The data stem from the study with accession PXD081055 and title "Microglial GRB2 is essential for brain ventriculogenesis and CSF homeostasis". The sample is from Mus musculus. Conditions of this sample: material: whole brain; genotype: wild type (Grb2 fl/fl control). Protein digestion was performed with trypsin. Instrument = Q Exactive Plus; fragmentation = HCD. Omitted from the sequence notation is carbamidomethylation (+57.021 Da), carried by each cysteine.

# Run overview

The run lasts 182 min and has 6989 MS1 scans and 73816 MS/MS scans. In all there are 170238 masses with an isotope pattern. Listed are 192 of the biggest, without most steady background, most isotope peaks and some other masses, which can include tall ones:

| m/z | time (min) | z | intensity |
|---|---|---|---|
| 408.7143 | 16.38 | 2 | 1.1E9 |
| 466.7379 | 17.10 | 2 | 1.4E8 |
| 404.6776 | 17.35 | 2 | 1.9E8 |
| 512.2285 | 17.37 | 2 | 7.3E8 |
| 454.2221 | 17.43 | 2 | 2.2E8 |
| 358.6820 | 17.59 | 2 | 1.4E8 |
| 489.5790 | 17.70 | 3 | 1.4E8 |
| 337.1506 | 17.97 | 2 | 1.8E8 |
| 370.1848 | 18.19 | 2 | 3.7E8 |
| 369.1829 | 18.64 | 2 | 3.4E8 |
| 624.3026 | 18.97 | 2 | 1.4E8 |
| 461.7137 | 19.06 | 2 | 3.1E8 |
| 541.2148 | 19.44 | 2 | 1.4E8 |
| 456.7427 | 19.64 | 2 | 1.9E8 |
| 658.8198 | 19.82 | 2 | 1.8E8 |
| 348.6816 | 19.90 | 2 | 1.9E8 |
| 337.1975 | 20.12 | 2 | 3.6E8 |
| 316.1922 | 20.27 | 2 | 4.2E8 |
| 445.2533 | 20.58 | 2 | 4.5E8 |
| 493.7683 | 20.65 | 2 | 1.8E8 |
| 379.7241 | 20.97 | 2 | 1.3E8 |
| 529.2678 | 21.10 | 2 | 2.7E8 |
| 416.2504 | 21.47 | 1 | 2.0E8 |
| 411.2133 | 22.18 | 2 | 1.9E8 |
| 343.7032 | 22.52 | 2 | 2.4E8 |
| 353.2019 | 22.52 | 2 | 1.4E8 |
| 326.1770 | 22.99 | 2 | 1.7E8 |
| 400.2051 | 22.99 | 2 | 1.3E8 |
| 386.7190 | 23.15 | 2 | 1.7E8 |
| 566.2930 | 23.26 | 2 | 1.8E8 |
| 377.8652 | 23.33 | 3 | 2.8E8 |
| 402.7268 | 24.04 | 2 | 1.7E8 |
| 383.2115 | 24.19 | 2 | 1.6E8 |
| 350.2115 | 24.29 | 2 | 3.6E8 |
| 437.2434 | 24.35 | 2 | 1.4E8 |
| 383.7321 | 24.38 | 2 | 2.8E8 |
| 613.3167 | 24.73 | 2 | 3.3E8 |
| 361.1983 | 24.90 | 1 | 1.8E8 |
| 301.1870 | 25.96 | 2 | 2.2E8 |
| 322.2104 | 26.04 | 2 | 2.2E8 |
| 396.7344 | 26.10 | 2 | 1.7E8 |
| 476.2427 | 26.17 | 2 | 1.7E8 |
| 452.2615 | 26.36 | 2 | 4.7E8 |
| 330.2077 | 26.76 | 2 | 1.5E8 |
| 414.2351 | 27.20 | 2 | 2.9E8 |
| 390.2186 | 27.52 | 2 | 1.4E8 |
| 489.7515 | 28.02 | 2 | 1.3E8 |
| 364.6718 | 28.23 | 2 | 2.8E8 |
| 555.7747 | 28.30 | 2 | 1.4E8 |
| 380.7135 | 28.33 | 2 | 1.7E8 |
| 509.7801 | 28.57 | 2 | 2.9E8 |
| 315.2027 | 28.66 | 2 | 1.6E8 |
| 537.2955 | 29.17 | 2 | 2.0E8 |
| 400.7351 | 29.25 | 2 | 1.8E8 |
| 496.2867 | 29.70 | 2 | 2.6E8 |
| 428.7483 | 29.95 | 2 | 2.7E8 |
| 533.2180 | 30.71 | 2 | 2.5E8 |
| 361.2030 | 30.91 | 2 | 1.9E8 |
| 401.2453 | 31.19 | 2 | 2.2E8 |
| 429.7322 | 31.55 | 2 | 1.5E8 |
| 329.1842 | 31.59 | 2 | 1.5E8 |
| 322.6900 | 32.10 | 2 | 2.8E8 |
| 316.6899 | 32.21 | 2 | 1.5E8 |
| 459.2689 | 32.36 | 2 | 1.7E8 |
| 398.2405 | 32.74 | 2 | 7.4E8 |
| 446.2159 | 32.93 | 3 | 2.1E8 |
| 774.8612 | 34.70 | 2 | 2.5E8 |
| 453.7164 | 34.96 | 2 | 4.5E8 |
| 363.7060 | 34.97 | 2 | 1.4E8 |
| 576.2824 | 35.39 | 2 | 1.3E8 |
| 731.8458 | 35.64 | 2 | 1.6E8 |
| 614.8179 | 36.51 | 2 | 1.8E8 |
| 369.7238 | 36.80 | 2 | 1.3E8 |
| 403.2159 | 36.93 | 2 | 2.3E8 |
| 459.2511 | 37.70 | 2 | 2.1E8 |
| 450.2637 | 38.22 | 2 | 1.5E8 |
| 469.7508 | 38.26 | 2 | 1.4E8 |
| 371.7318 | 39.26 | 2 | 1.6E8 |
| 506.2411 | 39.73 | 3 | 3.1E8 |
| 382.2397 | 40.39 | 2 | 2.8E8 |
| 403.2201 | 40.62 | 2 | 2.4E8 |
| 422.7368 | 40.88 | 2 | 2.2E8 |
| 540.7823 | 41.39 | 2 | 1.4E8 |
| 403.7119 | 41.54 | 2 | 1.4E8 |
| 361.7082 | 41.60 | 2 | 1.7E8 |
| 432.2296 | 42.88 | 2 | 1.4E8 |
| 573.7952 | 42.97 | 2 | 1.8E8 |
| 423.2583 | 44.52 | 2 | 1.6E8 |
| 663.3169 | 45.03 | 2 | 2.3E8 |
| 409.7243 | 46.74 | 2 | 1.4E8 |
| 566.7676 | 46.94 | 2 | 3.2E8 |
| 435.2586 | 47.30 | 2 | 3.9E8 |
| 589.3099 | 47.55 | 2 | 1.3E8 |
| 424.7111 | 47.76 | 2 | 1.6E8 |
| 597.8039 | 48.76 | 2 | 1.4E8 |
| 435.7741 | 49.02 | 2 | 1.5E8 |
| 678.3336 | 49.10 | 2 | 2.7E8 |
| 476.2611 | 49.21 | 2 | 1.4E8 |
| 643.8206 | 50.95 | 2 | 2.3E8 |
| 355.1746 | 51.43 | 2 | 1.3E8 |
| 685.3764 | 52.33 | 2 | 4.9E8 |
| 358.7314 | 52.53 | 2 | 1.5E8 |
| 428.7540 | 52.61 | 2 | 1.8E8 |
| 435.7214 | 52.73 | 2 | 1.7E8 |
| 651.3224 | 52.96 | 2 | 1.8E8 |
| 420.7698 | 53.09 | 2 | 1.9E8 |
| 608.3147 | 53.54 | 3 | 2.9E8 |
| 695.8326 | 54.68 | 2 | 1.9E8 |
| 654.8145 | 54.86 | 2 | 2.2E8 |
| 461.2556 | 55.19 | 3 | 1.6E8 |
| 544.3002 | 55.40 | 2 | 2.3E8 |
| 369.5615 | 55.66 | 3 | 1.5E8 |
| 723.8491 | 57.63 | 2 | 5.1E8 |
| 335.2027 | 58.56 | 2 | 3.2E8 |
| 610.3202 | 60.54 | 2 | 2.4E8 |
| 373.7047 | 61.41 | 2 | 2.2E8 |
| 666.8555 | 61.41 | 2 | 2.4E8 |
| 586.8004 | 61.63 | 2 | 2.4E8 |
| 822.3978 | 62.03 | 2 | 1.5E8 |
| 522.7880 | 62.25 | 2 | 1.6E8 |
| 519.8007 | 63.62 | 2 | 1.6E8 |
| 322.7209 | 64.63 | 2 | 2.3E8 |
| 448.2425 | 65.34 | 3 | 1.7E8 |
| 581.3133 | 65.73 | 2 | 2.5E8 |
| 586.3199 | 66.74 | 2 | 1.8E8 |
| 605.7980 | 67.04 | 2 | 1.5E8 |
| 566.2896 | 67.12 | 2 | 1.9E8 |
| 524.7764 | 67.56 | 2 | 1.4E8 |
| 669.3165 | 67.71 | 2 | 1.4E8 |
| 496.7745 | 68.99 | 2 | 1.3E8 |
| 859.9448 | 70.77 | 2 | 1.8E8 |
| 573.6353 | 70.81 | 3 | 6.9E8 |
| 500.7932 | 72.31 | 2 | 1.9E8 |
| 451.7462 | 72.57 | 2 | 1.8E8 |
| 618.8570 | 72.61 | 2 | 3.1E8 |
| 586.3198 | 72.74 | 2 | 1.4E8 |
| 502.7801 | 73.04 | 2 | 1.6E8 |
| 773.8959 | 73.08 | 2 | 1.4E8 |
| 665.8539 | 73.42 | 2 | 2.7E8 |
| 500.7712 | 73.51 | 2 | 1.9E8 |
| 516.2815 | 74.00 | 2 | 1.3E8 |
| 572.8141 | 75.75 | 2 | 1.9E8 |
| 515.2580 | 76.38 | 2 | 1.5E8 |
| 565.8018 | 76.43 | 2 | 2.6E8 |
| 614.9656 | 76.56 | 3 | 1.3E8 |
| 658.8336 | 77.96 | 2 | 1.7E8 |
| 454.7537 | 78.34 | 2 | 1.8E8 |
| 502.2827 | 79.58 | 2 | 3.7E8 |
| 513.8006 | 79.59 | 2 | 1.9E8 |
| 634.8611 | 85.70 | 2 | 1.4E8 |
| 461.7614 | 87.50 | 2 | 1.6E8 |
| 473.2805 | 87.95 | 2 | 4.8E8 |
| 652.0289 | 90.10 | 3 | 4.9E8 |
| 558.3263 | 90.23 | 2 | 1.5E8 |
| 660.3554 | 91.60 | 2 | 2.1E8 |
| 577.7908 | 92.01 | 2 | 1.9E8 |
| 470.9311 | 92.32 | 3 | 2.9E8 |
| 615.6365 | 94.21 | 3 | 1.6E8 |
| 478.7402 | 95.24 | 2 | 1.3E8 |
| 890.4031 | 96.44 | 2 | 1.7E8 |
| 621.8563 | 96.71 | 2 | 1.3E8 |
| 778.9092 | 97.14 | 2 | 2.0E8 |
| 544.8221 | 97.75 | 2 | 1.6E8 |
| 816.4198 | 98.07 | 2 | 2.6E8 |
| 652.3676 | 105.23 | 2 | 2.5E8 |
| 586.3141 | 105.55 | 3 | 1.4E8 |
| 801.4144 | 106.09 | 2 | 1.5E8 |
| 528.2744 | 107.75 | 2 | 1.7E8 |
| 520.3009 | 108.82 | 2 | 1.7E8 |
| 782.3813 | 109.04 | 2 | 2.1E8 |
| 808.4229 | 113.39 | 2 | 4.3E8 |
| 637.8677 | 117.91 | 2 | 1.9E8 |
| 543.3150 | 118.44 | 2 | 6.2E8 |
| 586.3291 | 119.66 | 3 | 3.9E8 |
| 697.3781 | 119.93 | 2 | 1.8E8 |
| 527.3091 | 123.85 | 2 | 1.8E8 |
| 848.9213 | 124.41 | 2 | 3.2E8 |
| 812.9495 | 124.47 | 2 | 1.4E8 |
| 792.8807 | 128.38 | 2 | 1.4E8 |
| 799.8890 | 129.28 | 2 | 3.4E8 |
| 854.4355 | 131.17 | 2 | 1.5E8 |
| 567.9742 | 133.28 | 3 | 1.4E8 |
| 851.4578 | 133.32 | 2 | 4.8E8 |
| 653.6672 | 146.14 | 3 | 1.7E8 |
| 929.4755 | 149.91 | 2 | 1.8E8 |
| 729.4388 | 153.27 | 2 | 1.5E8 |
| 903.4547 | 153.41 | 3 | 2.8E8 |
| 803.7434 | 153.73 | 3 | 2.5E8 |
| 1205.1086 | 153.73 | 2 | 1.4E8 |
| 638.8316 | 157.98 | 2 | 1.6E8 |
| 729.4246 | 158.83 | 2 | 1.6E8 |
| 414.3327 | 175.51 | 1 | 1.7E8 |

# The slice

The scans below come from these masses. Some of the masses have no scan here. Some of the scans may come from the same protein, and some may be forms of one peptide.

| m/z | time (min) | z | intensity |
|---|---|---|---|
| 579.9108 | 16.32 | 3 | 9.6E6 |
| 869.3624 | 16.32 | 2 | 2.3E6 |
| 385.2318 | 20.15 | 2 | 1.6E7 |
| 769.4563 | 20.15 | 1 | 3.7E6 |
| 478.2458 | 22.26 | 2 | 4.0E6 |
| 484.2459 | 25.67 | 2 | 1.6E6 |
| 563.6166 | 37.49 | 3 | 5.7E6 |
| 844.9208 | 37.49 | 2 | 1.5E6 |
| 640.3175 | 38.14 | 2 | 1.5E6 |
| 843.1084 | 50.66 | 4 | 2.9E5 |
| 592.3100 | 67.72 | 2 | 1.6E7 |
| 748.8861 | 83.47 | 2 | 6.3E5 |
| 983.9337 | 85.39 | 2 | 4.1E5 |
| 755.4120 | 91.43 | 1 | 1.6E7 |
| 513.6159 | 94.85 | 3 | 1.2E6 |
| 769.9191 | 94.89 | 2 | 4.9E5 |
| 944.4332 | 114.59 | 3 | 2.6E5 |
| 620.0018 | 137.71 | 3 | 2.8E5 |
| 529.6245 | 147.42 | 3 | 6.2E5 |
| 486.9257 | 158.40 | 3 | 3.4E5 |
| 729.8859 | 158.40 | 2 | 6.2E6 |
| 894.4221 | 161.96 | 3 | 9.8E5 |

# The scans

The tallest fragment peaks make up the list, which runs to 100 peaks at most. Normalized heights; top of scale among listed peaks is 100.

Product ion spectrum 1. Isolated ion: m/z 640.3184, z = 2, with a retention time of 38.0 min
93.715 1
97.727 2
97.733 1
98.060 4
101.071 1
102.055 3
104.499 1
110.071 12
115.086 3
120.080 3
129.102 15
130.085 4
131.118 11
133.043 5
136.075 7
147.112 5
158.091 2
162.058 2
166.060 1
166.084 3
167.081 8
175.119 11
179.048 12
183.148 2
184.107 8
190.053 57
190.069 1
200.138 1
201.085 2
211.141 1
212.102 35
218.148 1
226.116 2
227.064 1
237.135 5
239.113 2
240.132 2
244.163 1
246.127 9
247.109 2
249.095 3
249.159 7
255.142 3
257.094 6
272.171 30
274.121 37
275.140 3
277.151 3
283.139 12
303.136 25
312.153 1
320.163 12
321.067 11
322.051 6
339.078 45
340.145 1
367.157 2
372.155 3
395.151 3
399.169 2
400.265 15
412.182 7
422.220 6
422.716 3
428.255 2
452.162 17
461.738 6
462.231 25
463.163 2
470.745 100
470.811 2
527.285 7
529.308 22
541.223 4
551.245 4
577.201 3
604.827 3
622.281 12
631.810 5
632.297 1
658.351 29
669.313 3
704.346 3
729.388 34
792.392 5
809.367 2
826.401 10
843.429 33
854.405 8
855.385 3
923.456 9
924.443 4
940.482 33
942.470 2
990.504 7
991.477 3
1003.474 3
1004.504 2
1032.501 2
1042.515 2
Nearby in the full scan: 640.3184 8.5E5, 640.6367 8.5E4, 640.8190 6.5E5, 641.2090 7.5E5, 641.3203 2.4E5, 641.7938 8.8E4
Call: (-17.03)-QDLPNAEEKPR (confidence 0.99)
Source protein: Heat shock protein 105 kDa (Hsph1, Q61699)
What each peak is: Imm-Q 101.071, Imm-E 102.055, y(1)-NH3 158.091, y(1) 175.119, int(PN-CO) 184.107, int(AE) 201.085, int(PN) 212.102, b(2) 227.064, y(2)-NH3 255.142, y(2) 272.171, int(PNA) 283.139, a(3) 312.153, y(3) 400.265, int(PNAE) 412.182, y(7)²⁺ 422.220, y(8)-H2O²⁺ 461.738, y(8)-NH3²⁺ 462.231, y(8)²⁺ 470.745, y(9)²⁺ 527.285, y(4) 529.308, int(PNAEE) 541.223, b(5) 551.245, b(6) 622.281, y(5) 658.351, y(6) 729.388, y(7)-NH3 826.401, y(7) 843.429, y(8)-NH3 923.456, y(8) 940.482

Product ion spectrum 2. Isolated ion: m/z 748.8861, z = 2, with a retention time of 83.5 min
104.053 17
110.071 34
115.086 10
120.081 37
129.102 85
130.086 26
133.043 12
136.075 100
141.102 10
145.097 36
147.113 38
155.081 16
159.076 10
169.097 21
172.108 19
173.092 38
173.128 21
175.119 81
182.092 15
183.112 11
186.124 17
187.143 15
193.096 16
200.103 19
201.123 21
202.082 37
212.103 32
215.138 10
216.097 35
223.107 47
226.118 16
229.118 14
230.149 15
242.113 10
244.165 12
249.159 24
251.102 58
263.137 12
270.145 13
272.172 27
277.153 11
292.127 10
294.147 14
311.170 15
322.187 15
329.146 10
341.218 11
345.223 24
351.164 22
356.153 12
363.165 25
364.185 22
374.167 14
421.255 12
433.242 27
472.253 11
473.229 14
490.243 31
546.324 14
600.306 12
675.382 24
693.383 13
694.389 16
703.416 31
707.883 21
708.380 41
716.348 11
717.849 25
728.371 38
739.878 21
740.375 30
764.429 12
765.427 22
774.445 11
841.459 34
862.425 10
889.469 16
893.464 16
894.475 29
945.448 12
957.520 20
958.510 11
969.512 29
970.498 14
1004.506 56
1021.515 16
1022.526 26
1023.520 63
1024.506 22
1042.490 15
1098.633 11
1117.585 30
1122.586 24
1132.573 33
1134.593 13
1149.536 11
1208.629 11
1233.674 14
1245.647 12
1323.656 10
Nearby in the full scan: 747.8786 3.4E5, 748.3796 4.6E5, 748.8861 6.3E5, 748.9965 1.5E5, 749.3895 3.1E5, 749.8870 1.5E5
Call: SYLYQLQQEAPR isolated at M+1 (confidence 0.85); alternatively another sequence or form (confidence 0.15)
What each peak is: Imm-Y 136.075, y(1) 175.119, a(2) 223.107, b(2) 251.102, y(2) 272.172, int(QEA) 329.146, b(3) 364.185, y(4) 472.253, y(5) 600.306, y(6) 728.371, p-NH3²⁺ 739.878, p-NH3²⁺ isotope 740.375, y(7) 841.459, y(8) 969.512, b(8) 1024.506, y(9) 1132.573, y(10) 1245.647
Likely co-fragmented peptide: TASNVEEAFINTAK [z=2] - y(1) 147.113, b(2) 173.092, b(4) 374.167, y(4) 433.242, y(5) 546.324, y(7) 764.429

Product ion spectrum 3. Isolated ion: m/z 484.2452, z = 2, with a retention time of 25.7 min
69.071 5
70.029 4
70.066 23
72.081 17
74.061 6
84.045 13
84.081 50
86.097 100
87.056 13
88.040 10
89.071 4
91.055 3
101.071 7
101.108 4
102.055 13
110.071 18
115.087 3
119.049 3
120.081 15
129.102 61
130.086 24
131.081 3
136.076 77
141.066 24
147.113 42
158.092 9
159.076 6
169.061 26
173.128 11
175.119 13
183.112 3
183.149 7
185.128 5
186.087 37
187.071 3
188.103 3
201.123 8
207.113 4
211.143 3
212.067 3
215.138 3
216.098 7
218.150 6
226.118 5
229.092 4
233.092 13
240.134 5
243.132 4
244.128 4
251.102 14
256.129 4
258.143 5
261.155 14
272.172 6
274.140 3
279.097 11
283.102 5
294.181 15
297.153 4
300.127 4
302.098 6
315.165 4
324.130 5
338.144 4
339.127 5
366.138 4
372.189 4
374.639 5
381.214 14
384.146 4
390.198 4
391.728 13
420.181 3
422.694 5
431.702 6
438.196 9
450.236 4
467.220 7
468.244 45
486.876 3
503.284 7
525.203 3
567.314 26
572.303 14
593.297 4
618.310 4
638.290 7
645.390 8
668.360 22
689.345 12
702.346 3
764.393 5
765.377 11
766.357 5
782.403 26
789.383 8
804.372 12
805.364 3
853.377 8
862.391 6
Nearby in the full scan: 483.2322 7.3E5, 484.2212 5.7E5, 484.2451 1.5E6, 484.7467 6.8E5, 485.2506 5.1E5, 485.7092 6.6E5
Call: ANNTVSSFK (confidence 0.99)
Source protein: Heat shock protein 105 kDa (Hsph1, Q61699)
What each peak is: Imm-V 72.081, Imm-T 74.061, Imm-K-NH3 84.081, Imm-N 87.056, Imm-K 101.108, Imm-F 120.081, y(1)-H2O 129.102, y(1)-NH3 130.086, y(1) 147.113, a(2) 158.092, b(2)-NH3 169.061, b(2) 186.087, int(VSS-H2O) 256.129, int(VSS) 274.140, b(3)-NH3 283.102, y(2) 294.181, int(NTV-H2O) 297.153, b(3) 300.127, int(NTV) 315.165, y(3) 381.214, y(4)-H2O 450.236, y(4) 468.244, y(5) 567.314, y(6) 668.360, y(7)-H2O 764.393, y(7)-NH3 765.377, y(7) 782.403

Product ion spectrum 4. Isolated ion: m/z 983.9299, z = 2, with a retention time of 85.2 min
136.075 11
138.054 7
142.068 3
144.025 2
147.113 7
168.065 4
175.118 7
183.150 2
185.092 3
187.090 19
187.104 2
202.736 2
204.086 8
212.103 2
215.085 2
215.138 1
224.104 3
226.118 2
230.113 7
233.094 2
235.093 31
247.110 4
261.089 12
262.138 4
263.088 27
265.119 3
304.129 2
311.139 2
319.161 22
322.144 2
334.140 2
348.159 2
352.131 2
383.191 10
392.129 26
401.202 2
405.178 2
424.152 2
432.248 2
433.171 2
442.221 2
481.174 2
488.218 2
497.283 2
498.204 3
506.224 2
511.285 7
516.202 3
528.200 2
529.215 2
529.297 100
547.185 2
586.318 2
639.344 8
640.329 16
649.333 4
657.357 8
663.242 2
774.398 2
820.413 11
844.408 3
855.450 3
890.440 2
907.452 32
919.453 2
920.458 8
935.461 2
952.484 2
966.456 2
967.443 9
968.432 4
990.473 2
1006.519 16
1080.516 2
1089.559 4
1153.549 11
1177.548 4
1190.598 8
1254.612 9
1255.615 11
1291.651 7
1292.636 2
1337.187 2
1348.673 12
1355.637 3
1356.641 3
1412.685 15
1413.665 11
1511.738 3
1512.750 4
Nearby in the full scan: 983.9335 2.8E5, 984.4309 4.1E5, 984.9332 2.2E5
Call: MMEYGTTM(+15.99)VSYQPLGDK (confidence 0.99)
Source protein: Glutamate decarboxylase 2 (Gad2, P48320)
What each peak is: Imm-Y 136.075, y(1) 147.113, int(QP) 226.118, int(ME-CO) 233.094, a(2) 235.093, int(M(+15.99)V) 247.110, int(ME) 261.089, y(2) 262.138, b(2) 263.088, y(3) 319.161, int(M(+15.99)VS) 334.140, int(TM(+15.99)V) 348.159, int(PLGD) 383.191, b(3) 392.129, int(MEY) 424.152, y(4) 432.248, int(MEYG) 481.174, y(5)-H2O 511.285, y(5) 529.297, y(6)-H2O 639.344, y(6)-NH3 640.329, y(6) 657.357, y(7) 820.413, y(8) 907.452, y(9) 1006.519, y(10)-CH4SO 1089.559, y(10) 1153.549, y(11)-CH4SO 1190.598, y(11) 1254.612, y(11) isotope 1255.615, y(12)-CH4SO 1291.651, y(13)-CH4SO 1348.673, y(12) 1355.637, y(12) isotope 1356.641, y(13) 1412.685, y(14)-CH4SO 1511.738, y(14)-CH4SO isotope 1512.750

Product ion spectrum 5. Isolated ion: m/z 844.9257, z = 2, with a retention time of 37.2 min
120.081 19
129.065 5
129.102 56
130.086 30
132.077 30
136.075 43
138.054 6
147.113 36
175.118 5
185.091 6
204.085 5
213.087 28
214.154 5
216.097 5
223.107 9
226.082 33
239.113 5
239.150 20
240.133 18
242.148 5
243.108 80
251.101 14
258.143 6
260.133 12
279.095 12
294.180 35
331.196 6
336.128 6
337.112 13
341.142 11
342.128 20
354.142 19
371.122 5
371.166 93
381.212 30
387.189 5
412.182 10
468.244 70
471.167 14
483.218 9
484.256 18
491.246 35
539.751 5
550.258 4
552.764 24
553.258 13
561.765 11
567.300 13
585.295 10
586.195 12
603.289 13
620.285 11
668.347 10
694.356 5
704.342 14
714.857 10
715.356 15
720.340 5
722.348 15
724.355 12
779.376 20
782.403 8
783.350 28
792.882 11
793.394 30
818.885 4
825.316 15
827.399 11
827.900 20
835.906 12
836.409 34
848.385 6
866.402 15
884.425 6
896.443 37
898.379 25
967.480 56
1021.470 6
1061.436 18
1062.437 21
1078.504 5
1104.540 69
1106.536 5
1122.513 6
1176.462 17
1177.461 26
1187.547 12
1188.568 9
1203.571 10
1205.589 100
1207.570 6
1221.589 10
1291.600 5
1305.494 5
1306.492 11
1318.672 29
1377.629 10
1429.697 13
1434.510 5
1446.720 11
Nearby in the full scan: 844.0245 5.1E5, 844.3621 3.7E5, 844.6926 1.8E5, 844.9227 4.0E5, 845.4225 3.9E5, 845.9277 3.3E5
Compared with scan 3, this peptide measures about 721.36 Da heavier. Shared peaks include that scan's y(1), y(2), y(3), y(4) and y(7). Shifted by that mass: scan 3's b(3) to 1021.470 (b(9) here).
Call: NQQITHANNTVSSFK (confidence 0.90)
Source protein: Heat shock protein 105 kDa (Hsph1, Q61699)
What each peak is: Imm-F 120.081, y(1)-H2O 129.102, y(1)-NH3 130.086, y(1) 147.113, int(QI-CO) 214.154, int(NT) 216.097, b(2)-NH3 226.082, int(TH) 239.113, int(QI) 242.148, b(2) 243.108, y(2) 294.180, b(3)-NH3 354.142, b(3) 371.166, y(3) 381.212, y(4) 468.244, b(4) 484.256, b(10)-H2O²⁺ 552.764, b(10)-NH3²⁺ 553.258, b(10)²⁺ 561.765, b(5) 585.295, a(6) 694.356, b(6)-H2O 704.342, y(13)-H2O²⁺ 714.857, y(13)-NH3²⁺ 715.356, b(6) 722.348, y(14)-NH3²⁺ 779.376, y(7) 782.403, b(7) 793.394, p-H2O²⁺ 835.906, p-NH3²⁺ 836.409, y(8) 896.443, y(9) 967.480, b(9) 1021.470, y(10) 1104.540, b(10) 1122.513, y(11)-NH3 1188.568, b(11)-H2O 1203.571, y(11) 1205.589, b(11) 1221.589, b(12)-NH3 1291.600, y(12) 1318.672, y(13)-NH3 1429.697, y(13) 1446.720

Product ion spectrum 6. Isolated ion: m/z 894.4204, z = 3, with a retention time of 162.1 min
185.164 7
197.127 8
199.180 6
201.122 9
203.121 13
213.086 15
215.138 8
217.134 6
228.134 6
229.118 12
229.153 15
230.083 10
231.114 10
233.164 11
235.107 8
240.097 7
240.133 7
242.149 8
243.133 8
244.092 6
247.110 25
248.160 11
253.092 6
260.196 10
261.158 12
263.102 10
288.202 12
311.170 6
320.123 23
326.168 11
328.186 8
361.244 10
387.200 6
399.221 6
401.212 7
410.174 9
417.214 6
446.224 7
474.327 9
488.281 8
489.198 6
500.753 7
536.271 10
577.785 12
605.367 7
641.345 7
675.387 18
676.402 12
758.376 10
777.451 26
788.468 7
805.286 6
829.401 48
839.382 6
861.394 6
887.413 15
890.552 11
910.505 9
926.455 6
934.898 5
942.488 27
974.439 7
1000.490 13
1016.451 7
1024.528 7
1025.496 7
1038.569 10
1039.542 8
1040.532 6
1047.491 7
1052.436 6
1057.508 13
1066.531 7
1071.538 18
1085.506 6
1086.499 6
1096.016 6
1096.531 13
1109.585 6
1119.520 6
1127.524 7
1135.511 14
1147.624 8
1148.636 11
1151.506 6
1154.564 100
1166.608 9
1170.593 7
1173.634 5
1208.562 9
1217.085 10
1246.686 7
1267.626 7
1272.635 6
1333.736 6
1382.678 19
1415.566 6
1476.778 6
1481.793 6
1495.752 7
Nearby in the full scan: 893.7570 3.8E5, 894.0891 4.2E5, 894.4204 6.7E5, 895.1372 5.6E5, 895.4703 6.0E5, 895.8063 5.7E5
Call: VM(+15.99)YMDEEHFFSVEQ(+0.98)ITAMLLTK isolated at M+2 (confidence 0.45); alternatively VM(+15.99)YMDEEHFFSVEQITAMLLTK isolated at M+3 (confidence 0.45)
Deamidation and a 13C precursor both add about 1 Da.
Source protein: Heat shock protein 105 kDa (Hsph1, Q61699)
What each peak is, assuming the first: y(4)-NH3²⁺ 229.153, b(2) 247.110, y(2) 248.160, y(3) 361.244, b(3) 410.174, y(4) 474.327, y(5) 605.367, y(6) 676.402, y(7) 777.451, y(10) 1148.636, b(19)-NH3²⁺ 1151.506, y(20)-NH3²⁺ 1208.562, y(20)²⁺ 1217.085, y(13) 1481.793

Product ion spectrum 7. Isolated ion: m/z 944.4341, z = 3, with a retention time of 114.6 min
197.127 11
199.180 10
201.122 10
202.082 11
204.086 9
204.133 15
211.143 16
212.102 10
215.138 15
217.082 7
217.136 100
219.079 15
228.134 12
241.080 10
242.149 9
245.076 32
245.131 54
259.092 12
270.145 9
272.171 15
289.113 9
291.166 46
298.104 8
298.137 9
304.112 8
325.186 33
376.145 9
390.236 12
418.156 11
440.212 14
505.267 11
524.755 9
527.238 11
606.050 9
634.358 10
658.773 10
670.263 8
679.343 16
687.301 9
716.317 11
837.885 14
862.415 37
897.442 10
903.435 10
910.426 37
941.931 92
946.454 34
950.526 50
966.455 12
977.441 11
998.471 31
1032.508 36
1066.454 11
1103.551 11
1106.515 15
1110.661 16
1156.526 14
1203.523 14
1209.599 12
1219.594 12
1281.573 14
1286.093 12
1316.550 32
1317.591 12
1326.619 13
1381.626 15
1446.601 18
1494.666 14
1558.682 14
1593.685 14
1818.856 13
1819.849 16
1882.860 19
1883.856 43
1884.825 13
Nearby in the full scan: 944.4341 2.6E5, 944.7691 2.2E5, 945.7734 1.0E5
Call: LMSSNSTDLPLNIECFM(+15.99)NDKDVSGK (confidence 0.99)
Source protein: Heat shock protein 105 kDa (Hsph1, Q61699)
What each peak is: y(2) 204.133, a(2) 217.136, b(2) 245.131, int(SSN) 289.113, y(3) 291.166, int(STD) 304.112, int(PLN) 325.186, int(SSNS) 376.145, y(4) 390.236, int(NSTD) 418.156, y(5) 505.267, y(11)²⁺ 658.773, y(8) 862.415, y(16)²⁺ 941.931, y(17)²⁺ 998.471, y(19)²⁺ 1106.515, y(10) 1156.526, y(11) 1316.550, y(13) 1558.682, y(16)-CH4SO 1818.856, y(16)-CH4SO isotope 1819.849, y(16) 1882.860

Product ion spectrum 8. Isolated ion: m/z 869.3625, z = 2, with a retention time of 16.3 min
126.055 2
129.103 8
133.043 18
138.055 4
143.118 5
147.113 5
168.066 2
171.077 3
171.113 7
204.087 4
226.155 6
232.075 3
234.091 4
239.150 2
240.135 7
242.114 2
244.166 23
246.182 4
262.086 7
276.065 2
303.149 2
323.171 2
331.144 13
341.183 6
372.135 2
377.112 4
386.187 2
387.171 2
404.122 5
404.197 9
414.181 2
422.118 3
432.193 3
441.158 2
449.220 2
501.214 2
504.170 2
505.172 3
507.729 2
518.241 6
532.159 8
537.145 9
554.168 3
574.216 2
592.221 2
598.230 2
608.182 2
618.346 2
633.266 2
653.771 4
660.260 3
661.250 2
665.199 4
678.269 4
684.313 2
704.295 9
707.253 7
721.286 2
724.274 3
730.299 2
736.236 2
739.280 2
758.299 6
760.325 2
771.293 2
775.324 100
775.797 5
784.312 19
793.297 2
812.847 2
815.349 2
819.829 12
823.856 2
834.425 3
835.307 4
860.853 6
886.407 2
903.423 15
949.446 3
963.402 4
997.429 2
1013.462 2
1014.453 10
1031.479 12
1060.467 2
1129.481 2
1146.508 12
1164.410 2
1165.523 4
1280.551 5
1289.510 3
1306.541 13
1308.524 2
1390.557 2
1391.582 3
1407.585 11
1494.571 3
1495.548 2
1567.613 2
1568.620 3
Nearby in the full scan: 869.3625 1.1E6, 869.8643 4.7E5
Call: VACTCDQKPCNCPK (confidence 0.99)
Source protein: Glutamate decarboxylase 2 (Gad2, P48320)
What each peak is: y(1)-H2O 129.103, Imm-C(cam) 133.043, a(2) 143.118, y(1) 147.113, b(2) 171.113, y(2)-H2O 226.155, int(AC) 232.075, int(CT-CO) 234.091, y(2) 244.166, int(CT) 262.086, int(CD) 276.065, a(3) 303.149, b(3) 331.144, int(PCN) 372.135, int(TCD) 377.112, y(3)-H2O 386.187, y(3)-NH3 387.171, int(CDQ) 404.122, y(3) 404.197, b(4)-H2O 414.181, int(CTC) 422.118, b(4) 432.193, y(4)-NH3 501.214, int(TCDQ) 505.172, y(8)-NH3²⁺ 507.729, y(4) 518.241, int(CTCD) 537.145, b(5)-H2O 574.216, b(5) 592.221, y(10)²⁺ 653.771, y(5)-NH3 661.250, y(5) 678.269, y(11)²⁺ 704.295, b(6) 707.253, y(6)-NH3 758.299, y(6) 775.324, y(12)-NH3²⁺ 775.797, y(12)²⁺ 784.312, y(13)²⁺ 819.829, b(7) 835.307, p-NH3²⁺ 860.853, y(7) 903.423, b(8) 963.402, y(8)-NH3 1014.453, y(8) 1031.479, b(9) 1060.467, y(9)-NH3 1129.481, y(9) 1146.508, y(10)-NH3 1289.510, y(10) 1306.541, y(11)-NH3 1390.557, y(11) 1407.585, b(12) 1494.571, y(12) 1567.613, y(12) isotope 1568.620

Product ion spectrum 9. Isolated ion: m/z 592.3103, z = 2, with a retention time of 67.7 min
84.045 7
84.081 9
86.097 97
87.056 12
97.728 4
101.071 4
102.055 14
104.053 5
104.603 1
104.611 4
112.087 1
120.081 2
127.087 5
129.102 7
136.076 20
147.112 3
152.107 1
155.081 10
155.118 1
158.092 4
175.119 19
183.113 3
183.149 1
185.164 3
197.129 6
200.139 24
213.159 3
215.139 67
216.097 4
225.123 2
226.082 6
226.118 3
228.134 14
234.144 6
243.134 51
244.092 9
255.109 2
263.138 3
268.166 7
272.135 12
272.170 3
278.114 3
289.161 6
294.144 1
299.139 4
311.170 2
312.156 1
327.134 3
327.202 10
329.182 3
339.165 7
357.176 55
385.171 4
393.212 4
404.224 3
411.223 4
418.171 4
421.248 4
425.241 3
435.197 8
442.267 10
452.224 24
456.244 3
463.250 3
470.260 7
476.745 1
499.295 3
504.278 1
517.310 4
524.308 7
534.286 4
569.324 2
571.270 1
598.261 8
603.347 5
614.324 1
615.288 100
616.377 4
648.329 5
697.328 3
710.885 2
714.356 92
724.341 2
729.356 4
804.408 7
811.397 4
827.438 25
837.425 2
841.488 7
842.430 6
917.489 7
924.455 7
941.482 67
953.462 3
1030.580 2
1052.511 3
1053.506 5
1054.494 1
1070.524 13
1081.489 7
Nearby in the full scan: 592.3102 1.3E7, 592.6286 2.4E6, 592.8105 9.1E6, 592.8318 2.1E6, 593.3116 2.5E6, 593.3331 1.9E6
Call: LENLVYYNR (confidence 0.99)
Source protein: CaM kinase-like vesicle-associated protein (Camkv, Q3UHL1)
What each peak is: Imm-E-H2O 84.045, Imm-L/I 86.097, Imm-N 87.056, Imm-E 102.055, Imm-R-NH3 112.087, Imm-Y 136.076, y(1)-NH3 158.092, y(1) 175.119, int(LV-CO) 185.164, int(NL-CO) 200.139, int(LV) 213.159, a(2) 215.139, int(EN-CO) 216.097, b(2)-H2O 225.123, int(EN-H2O) 226.082, int(NL) 228.134, b(2) 243.134, int(EN) 244.092, int(VY) 263.138, y(2)-NH3 272.135, int(YN) 278.114, y(2) 289.161, int(YY-CO) 299.139, int(YY) 327.134, int(NLV) 327.202, a(3) 329.182, b(3)-H2O 339.165, b(3) 357.176, y(3)-NH3 435.197, a(4) 442.267, y(3) 452.224, int(ENLV) 456.244, b(4) 470.260, b(5) 569.324, y(4)-NH3 598.261, y(4) 615.288, y(5)-NH3 697.328, y(5) 714.356, y(6) 827.438, y(7)-NH3 924.455, y(7) 941.482, y(8)-H2O 1052.511, y(8)-NH3 1053.506, y(8) 1070.524
Likely co-fragmented peptide: KFVEVMTEYNATQSK [z=3] - y(1) 147.112, y(2) 234.144, y(4) 463.250, b(4) 504.278, y(5) 534.286, b(5) 603.347, y(6) 648.329, y(7) 811.397

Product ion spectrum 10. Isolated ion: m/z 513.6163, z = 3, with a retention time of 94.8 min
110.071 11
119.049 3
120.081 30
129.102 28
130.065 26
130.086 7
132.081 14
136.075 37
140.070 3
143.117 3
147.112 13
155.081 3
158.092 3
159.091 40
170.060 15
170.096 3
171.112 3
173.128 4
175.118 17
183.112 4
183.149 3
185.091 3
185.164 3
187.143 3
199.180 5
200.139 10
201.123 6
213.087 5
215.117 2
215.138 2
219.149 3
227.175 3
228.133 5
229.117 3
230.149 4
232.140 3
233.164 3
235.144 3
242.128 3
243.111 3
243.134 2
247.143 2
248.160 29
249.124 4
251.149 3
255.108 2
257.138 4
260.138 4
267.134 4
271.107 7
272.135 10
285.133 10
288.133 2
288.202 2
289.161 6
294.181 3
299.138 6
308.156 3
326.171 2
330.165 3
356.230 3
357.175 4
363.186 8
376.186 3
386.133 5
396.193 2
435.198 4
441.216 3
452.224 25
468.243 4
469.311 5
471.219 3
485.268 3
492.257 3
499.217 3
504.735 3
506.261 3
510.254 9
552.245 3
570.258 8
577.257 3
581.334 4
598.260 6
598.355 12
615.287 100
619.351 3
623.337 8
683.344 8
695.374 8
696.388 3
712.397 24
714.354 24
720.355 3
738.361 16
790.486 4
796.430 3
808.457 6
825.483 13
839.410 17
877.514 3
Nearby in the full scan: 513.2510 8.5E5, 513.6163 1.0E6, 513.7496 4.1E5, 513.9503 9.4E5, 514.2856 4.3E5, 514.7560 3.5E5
Compared with scan 9, the neutral mass is about 355.22 Da heavier. Recurring here: that scan's y(1), y(2), y(3), y(4) and y(5). Shifted by that mass: that scan's b(2) to 598.355 (b(5) here), b(3) to 712.397 (b(6) here), b(4) to 825.483 (b(7) here).
Call: NLKLENLVYYNR (confidence 0.99)
Source protein: CaM kinase-like vesicle-associated protein (Camkv, Q3UHL1)
What each peak is: Imm-Y 136.075, y(1)-NH3 158.092, y(1) 175.118, a(2) 200.139, b(2) 228.133, y(2)-NH3 272.135, y(2) 289.161, b(3) 356.230, int(LEN) 357.175, y(3)-NH3 435.198, y(3) 452.224, b(4) 469.311, int(KLEN) 485.268, b(5)-NH3 581.334, y(4)-NH3 598.260, b(5) 598.355, y(4) 615.287, b(6)-NH3 695.374, b(6) 712.397, y(5) 714.354, b(7)-NH3 808.457, b(7) 825.483
Likely co-fragmented peptide: WTDLFDTK [z=2] - y(1) 147.112, y(2) 248.160, b(2) 288.133, y(3) 363.186, y(4) 510.254, y(5) 623.337, y(6) 738.361, y(7) 839.410

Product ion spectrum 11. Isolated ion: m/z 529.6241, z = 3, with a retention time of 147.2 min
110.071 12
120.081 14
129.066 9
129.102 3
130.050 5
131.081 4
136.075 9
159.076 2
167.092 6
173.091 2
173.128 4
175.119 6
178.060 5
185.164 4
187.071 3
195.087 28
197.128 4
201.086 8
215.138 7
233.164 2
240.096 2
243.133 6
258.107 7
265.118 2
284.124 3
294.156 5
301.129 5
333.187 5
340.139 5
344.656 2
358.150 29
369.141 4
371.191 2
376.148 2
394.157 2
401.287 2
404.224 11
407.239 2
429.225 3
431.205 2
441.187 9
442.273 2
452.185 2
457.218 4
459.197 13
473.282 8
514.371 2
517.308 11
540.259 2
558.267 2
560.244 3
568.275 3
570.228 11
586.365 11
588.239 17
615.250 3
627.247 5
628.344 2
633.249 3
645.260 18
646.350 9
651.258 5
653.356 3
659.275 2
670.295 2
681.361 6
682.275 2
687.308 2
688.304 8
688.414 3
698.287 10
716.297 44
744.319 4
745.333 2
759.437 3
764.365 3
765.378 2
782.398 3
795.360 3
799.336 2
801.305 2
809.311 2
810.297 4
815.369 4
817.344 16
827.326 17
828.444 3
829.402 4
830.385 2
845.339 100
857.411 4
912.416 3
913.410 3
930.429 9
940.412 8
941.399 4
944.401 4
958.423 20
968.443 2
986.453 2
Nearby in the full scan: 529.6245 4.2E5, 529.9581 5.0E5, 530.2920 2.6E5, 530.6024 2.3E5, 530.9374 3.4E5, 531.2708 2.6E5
Call: KEYFIFLELATGR (confidence 0.90)
Source protein: CaM kinase-like vesicle-associated protein (Camkv, Q3UHL1)
What each peak is: Imm-F 120.081, Imm-Y 136.075, y(1) 175.119, y(3) 333.187, y(4) 404.224, y(5) 517.308, b(4) 568.275, y(6)-H2O 628.344, y(6) 646.350, b(5) 681.361, y(7) 759.437

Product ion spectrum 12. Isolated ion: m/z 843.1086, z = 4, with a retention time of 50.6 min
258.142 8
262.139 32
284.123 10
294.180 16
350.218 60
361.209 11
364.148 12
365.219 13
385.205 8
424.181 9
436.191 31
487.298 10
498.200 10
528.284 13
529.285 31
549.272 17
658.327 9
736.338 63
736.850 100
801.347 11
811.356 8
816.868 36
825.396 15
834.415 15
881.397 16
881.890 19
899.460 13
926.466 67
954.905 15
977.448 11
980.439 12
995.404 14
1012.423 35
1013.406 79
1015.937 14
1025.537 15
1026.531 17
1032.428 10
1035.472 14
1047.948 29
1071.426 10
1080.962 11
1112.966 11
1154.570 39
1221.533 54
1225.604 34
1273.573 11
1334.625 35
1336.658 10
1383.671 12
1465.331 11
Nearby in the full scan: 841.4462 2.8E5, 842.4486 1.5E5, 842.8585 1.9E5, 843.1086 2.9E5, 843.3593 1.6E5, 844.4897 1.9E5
Call: VPTEEEDGSSLEADM(+15.99)ECPNQRPTESSDVDK isolated at M+2 (confidence 0.90)
Source protein: Heat shock protein 105 kDa (Hsph1, Q61699)
What each peak is: y(2) 262.139, y(3) 361.209, y(13)²⁺ 736.850, y(14)²⁺ 816.868, y(15)²⁺ 881.397, y(16)²⁺ 954.905, y(9) 977.448, y(17)²⁺ 1012.423, b(10)-H2O 1013.406, y(18)-CH4SO²⁺ 1015.937, y(18)²⁺ 1047.948

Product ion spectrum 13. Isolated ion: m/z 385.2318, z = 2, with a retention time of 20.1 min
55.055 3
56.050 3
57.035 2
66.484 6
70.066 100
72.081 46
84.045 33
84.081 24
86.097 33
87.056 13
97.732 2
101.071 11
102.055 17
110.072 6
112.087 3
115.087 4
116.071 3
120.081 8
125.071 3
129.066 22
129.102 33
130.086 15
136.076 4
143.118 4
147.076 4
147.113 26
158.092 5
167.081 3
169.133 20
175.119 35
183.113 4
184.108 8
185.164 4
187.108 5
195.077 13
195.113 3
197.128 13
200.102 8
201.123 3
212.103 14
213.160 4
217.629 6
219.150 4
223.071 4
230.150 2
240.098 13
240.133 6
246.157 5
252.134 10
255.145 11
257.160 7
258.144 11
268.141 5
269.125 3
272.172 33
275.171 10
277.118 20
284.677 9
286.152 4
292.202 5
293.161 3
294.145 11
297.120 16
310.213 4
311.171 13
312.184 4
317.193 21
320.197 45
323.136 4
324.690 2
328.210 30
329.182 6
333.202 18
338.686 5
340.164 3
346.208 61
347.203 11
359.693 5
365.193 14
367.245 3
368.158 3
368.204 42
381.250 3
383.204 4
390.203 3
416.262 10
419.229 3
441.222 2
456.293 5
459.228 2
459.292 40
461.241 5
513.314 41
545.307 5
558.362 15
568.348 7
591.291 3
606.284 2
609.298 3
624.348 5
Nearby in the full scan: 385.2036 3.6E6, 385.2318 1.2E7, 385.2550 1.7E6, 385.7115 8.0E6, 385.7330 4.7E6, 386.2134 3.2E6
Call: NPVIAQK (confidence 0.99)
Source protein: Stress-induced-phosphoprotein 1 (Stip1, Q60864)
What each peak is: Imm-P 70.066, Imm-V 72.081, Imm-Q-NH3 84.045, Imm-K-NH3 84.081, Imm-L/I 86.097, a(1) 87.056, Imm-Q 101.071, y(1)-H2O 129.102, y(1)-NH3 130.086, y(1) 147.113, a(2) 184.108, b(2)-NH3 195.077, b(2) 212.103, y(4)²⁺ 230.150, y(2)-H2O 257.160, y(2)-NH3 258.144, y(2) 275.171, b(3)-H2O 293.161, b(3)-NH3 294.145, int(PVI) 310.213, b(3) 311.171, y(6)²⁺ 328.210, y(3)-NH3 329.182, y(3) 346.208, int(PVIA) 381.250, y(4) 459.292, y(5) 558.362

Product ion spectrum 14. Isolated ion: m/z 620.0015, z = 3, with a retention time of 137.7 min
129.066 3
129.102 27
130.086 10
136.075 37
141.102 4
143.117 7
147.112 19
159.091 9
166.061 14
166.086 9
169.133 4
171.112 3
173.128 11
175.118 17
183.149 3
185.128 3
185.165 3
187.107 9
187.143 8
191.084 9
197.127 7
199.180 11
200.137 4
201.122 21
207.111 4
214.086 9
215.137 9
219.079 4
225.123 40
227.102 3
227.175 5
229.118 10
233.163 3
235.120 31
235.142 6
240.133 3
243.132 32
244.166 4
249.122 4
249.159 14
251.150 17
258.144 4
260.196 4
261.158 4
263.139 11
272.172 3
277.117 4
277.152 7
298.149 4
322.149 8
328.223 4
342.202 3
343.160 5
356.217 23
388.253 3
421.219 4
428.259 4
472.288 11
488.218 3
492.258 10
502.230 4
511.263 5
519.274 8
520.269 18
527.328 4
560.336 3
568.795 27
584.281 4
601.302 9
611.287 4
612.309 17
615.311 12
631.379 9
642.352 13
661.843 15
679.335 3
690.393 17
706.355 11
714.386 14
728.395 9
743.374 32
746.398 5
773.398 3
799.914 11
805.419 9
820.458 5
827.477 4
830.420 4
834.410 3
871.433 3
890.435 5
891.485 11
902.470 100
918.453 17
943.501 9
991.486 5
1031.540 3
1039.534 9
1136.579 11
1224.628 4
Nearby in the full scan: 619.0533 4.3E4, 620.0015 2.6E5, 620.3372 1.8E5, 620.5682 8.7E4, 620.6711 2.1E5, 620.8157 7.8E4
Call: VPEFQLLIGDDATAQLK (confidence 0.90)
Source protein: Mannose-6-phosphate isomerase (Mpi, Q924M7)
What each peak is: y(1)-H2O 129.102, y(1)-NH3 130.086, y(1) 147.112, a(2) 169.133, b(2) 197.127, y(2) 260.196, y(3) 388.253, y(5) 560.336, b(5)-NH3 584.281, b(5) 601.302, y(6) 631.379, b(6) 714.386, y(7)-H2O 728.395, y(7) 746.398, b(7) 827.477, y(9) 918.453, y(10) 1031.540

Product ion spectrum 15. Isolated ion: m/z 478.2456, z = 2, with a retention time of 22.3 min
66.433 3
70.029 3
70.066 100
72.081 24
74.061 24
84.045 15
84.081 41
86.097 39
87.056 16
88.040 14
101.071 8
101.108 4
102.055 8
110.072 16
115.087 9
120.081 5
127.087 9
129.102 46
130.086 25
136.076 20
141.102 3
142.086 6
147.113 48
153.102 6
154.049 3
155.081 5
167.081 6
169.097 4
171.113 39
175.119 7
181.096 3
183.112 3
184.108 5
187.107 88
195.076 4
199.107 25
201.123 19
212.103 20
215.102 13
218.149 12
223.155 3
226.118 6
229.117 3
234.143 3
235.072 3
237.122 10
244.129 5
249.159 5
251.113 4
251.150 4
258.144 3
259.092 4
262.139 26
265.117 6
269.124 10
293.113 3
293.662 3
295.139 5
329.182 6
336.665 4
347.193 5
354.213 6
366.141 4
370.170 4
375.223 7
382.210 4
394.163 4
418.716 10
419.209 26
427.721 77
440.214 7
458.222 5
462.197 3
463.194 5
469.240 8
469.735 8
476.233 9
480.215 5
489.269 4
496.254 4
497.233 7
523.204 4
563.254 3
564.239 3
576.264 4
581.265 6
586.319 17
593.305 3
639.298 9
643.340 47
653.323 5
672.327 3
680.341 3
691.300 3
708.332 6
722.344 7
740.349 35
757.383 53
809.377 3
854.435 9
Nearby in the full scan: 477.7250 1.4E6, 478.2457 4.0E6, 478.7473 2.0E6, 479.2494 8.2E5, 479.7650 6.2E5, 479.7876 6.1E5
Call: TPNGPNIDK (confidence 0.99)
Source protein: Heat shock protein 105 kDa (Hsph1, Q61699)
What each peak is: Imm-P 70.066, a(1) 74.061, Imm-K-NH3 84.081, Imm-L/I 86.097, Imm-N 87.056, Imm-D 88.040, Imm-K 101.108, int(GP-CO) 127.087, y(1)-H2O 129.102, y(1)-NH3 130.086, y(1) 147.113, int(GP) 155.081, a(2) 171.113, b(2)-H2O 181.096, int(PN-CO) 184.108, b(2) 199.107, int(ID-CO) 201.123, int(PN) 212.103, int(ID) 229.117, y(2)-H2O 244.129, y(2) 262.139, int(PNG) 269.124, y(5)²⁺ 293.662, b(3)-H2O 295.139, b(4) 370.170, y(3) 375.223, int(GPNI) 382.210, y(8)-H2O²⁺ 418.716, y(8)-NH3²⁺ 419.209, y(8)²⁺ 427.721, int(PNID) 440.214, p-H2O²⁺ 469.240, p-NH3²⁺ 469.735, y(4) 489.269, b(6)-H2O 563.254, b(6)-NH3 564.239, b(6) 581.265, y(5) 586.319, int(PNGPNI) 593.305, y(6) 643.340, y(7)-NH3 740.349, y(7) 757.383, b(8) 809.377, y(8) 854.435

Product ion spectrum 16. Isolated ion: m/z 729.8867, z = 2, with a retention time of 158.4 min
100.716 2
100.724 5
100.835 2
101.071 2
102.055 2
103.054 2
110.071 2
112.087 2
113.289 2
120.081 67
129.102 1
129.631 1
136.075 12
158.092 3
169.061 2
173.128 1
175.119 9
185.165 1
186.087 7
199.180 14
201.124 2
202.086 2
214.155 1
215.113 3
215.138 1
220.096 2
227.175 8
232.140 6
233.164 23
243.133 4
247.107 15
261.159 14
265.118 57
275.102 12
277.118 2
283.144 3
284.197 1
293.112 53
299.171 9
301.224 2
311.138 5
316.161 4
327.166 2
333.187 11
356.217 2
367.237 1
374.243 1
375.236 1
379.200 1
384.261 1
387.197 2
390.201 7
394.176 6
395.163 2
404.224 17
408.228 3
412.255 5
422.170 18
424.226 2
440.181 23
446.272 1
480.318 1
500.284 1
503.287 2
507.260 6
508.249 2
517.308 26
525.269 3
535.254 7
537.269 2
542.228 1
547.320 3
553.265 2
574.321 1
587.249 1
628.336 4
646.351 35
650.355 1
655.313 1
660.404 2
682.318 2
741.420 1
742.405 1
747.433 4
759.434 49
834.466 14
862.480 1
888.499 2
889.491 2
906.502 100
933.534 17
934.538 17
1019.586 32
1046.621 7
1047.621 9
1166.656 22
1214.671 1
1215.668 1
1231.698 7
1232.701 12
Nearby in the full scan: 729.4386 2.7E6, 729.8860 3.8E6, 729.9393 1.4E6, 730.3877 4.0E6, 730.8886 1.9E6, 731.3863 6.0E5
Against scan 11, the neutral mass is about 128.09 Da lighter. Recurring here: scan 11's y(1), y(3), y(4), y(5), y(6) and y(7). Shifted by that mass: scan 11's b(4) to 440.181 (b(3) here), b(5) to 553.265 (b(4) here).
Call: EYFIFLELATGR (confidence 0.99)
Source protein: CaM kinase-like vesicle-associated protein (Camkv, Q3UHL1)
What each peak is: a(1) 102.055, Imm-R-NH3 112.087, Imm-F 120.081, Imm-Y 136.075, y(1)-NH3 158.092, y(1) 175.119, y(2)-NH3 215.113, int(LE-CO) 215.138, y(2) 232.140, int(FI-CO) 233.164, int(LE) 243.133, int(FI) 261.159, a(2) 265.118, b(2)-H2O 275.102, int(YF-CO) 283.144, b(2) 293.112, int(YF) 311.138, y(3)-NH3 316.161, y(3) 333.187, int(LEL) 356.217, int(IFL) 374.243, y(4)-NH3 387.197, int(FLE) 390.201, y(4) 404.224, int(FIF) 408.228, b(3)-H2O 422.170, b(3) 440.181, y(5)-NH3 500.284, int(IFLE) 503.287, y(5) 517.308, a(4) 525.269, b(4)-H2O 535.254, b(4) 553.265, y(6)-H2O 628.336, y(6) 646.351, b(5)-H2O 682.318, y(7)-H2O 741.420, y(7)-NH3 742.405, y(7) 759.434, y(8)-H2O 888.499, y(8) 906.502, y(9) 1019.586, y(10) 1166.656
Likely co-fragmented peptide: LIGQIVSSITASLR [z=2] - b(2) 227.175, b(3) 284.197, y(3) 375.236, b(4) 412.255, y(4) 446.272, y(5) 547.320, y(6) 660.404, y(7) 747.433, y(8) 834.466, y(9) 933.534, y(10) 1046.621, y(12) 1231.698

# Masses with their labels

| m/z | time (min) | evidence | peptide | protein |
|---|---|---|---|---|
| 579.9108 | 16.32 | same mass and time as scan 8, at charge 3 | VACTCDQKPCNCPK | Gad2 |
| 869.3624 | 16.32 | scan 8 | VACTCDQKPCNCPK | Gad2 |
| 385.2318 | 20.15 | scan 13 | NPVIAQK | Stip1 |
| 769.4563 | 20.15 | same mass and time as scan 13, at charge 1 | NPVIAQK | Stip1 |
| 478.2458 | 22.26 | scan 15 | TPNGPNIDK | Hsph1 |
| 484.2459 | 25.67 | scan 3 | ANNTVSSFK | Hsph1 |
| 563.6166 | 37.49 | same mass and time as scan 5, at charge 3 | NQQITHANNTVSSFK | Hsph1 |
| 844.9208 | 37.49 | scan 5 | NQQITHANNTVSSFK | Hsph1 |
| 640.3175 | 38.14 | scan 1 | (-17.03)-QDLPNAEEKPR | Hsph1 |
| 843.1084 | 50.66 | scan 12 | VPTEEEDGSSLEADM(+15.99)ECPNQRPTESSDVDK isolated at M+2 | Hsph1 |
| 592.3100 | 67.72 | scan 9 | LENLVYYNR | Camkv |
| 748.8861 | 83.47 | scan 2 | SYLYQLQQEAPR isolated at M+1 | - |
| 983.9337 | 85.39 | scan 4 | MMEYGTTM(+15.99)VSYQPLGDK | Gad2 |
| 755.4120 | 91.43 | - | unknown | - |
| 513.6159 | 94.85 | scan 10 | NLKLENLVYYNR | Camkv |
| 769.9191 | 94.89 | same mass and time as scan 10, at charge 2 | NLKLENLVYYNR | Camkv |
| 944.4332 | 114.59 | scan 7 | LMSSNSTDLPLNIECFM(+15.99)NDKDVSGK | Hsph1 |
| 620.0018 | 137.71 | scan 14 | VPEFQLLIGDDATAQLK | Mpi |
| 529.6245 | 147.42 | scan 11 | KEYFIFLELATGR | Camkv |
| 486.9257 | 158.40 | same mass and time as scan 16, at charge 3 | EYFIFLELATGR | Camkv |
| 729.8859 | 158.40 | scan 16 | EYFIFLELATGR | Camkv |
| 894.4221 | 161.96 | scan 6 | VM(+15.99)YMDEEHFFSVEQ(+0.98)ITAMLLTK isolated at M+2 (uncertain) | Hsph1 |

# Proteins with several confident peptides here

- Scans 1, 3, 5, 6, 7, 12 and 15: 7 peptides of Heat shock protein 105 kDa (Hsph1, Q61699). These scans cover residues 54-68, 103-124, 186-196, 276-300, 501-530 and 816-824 of its 858 residues.
- Scans 4 and 8: 2 peptides of Glutamate decarboxylase 2 (Gad2, P48320). These scans cover residues 71-84 and 537-553 of its 585 residues.
- Scans 9, 10, 11 and 16: 4 peptides of CaM kinase-like vesicle-associated protein (Camkv, Q3UHL1). These scans cover residues 93-105 and 145-156 of its 512 residues.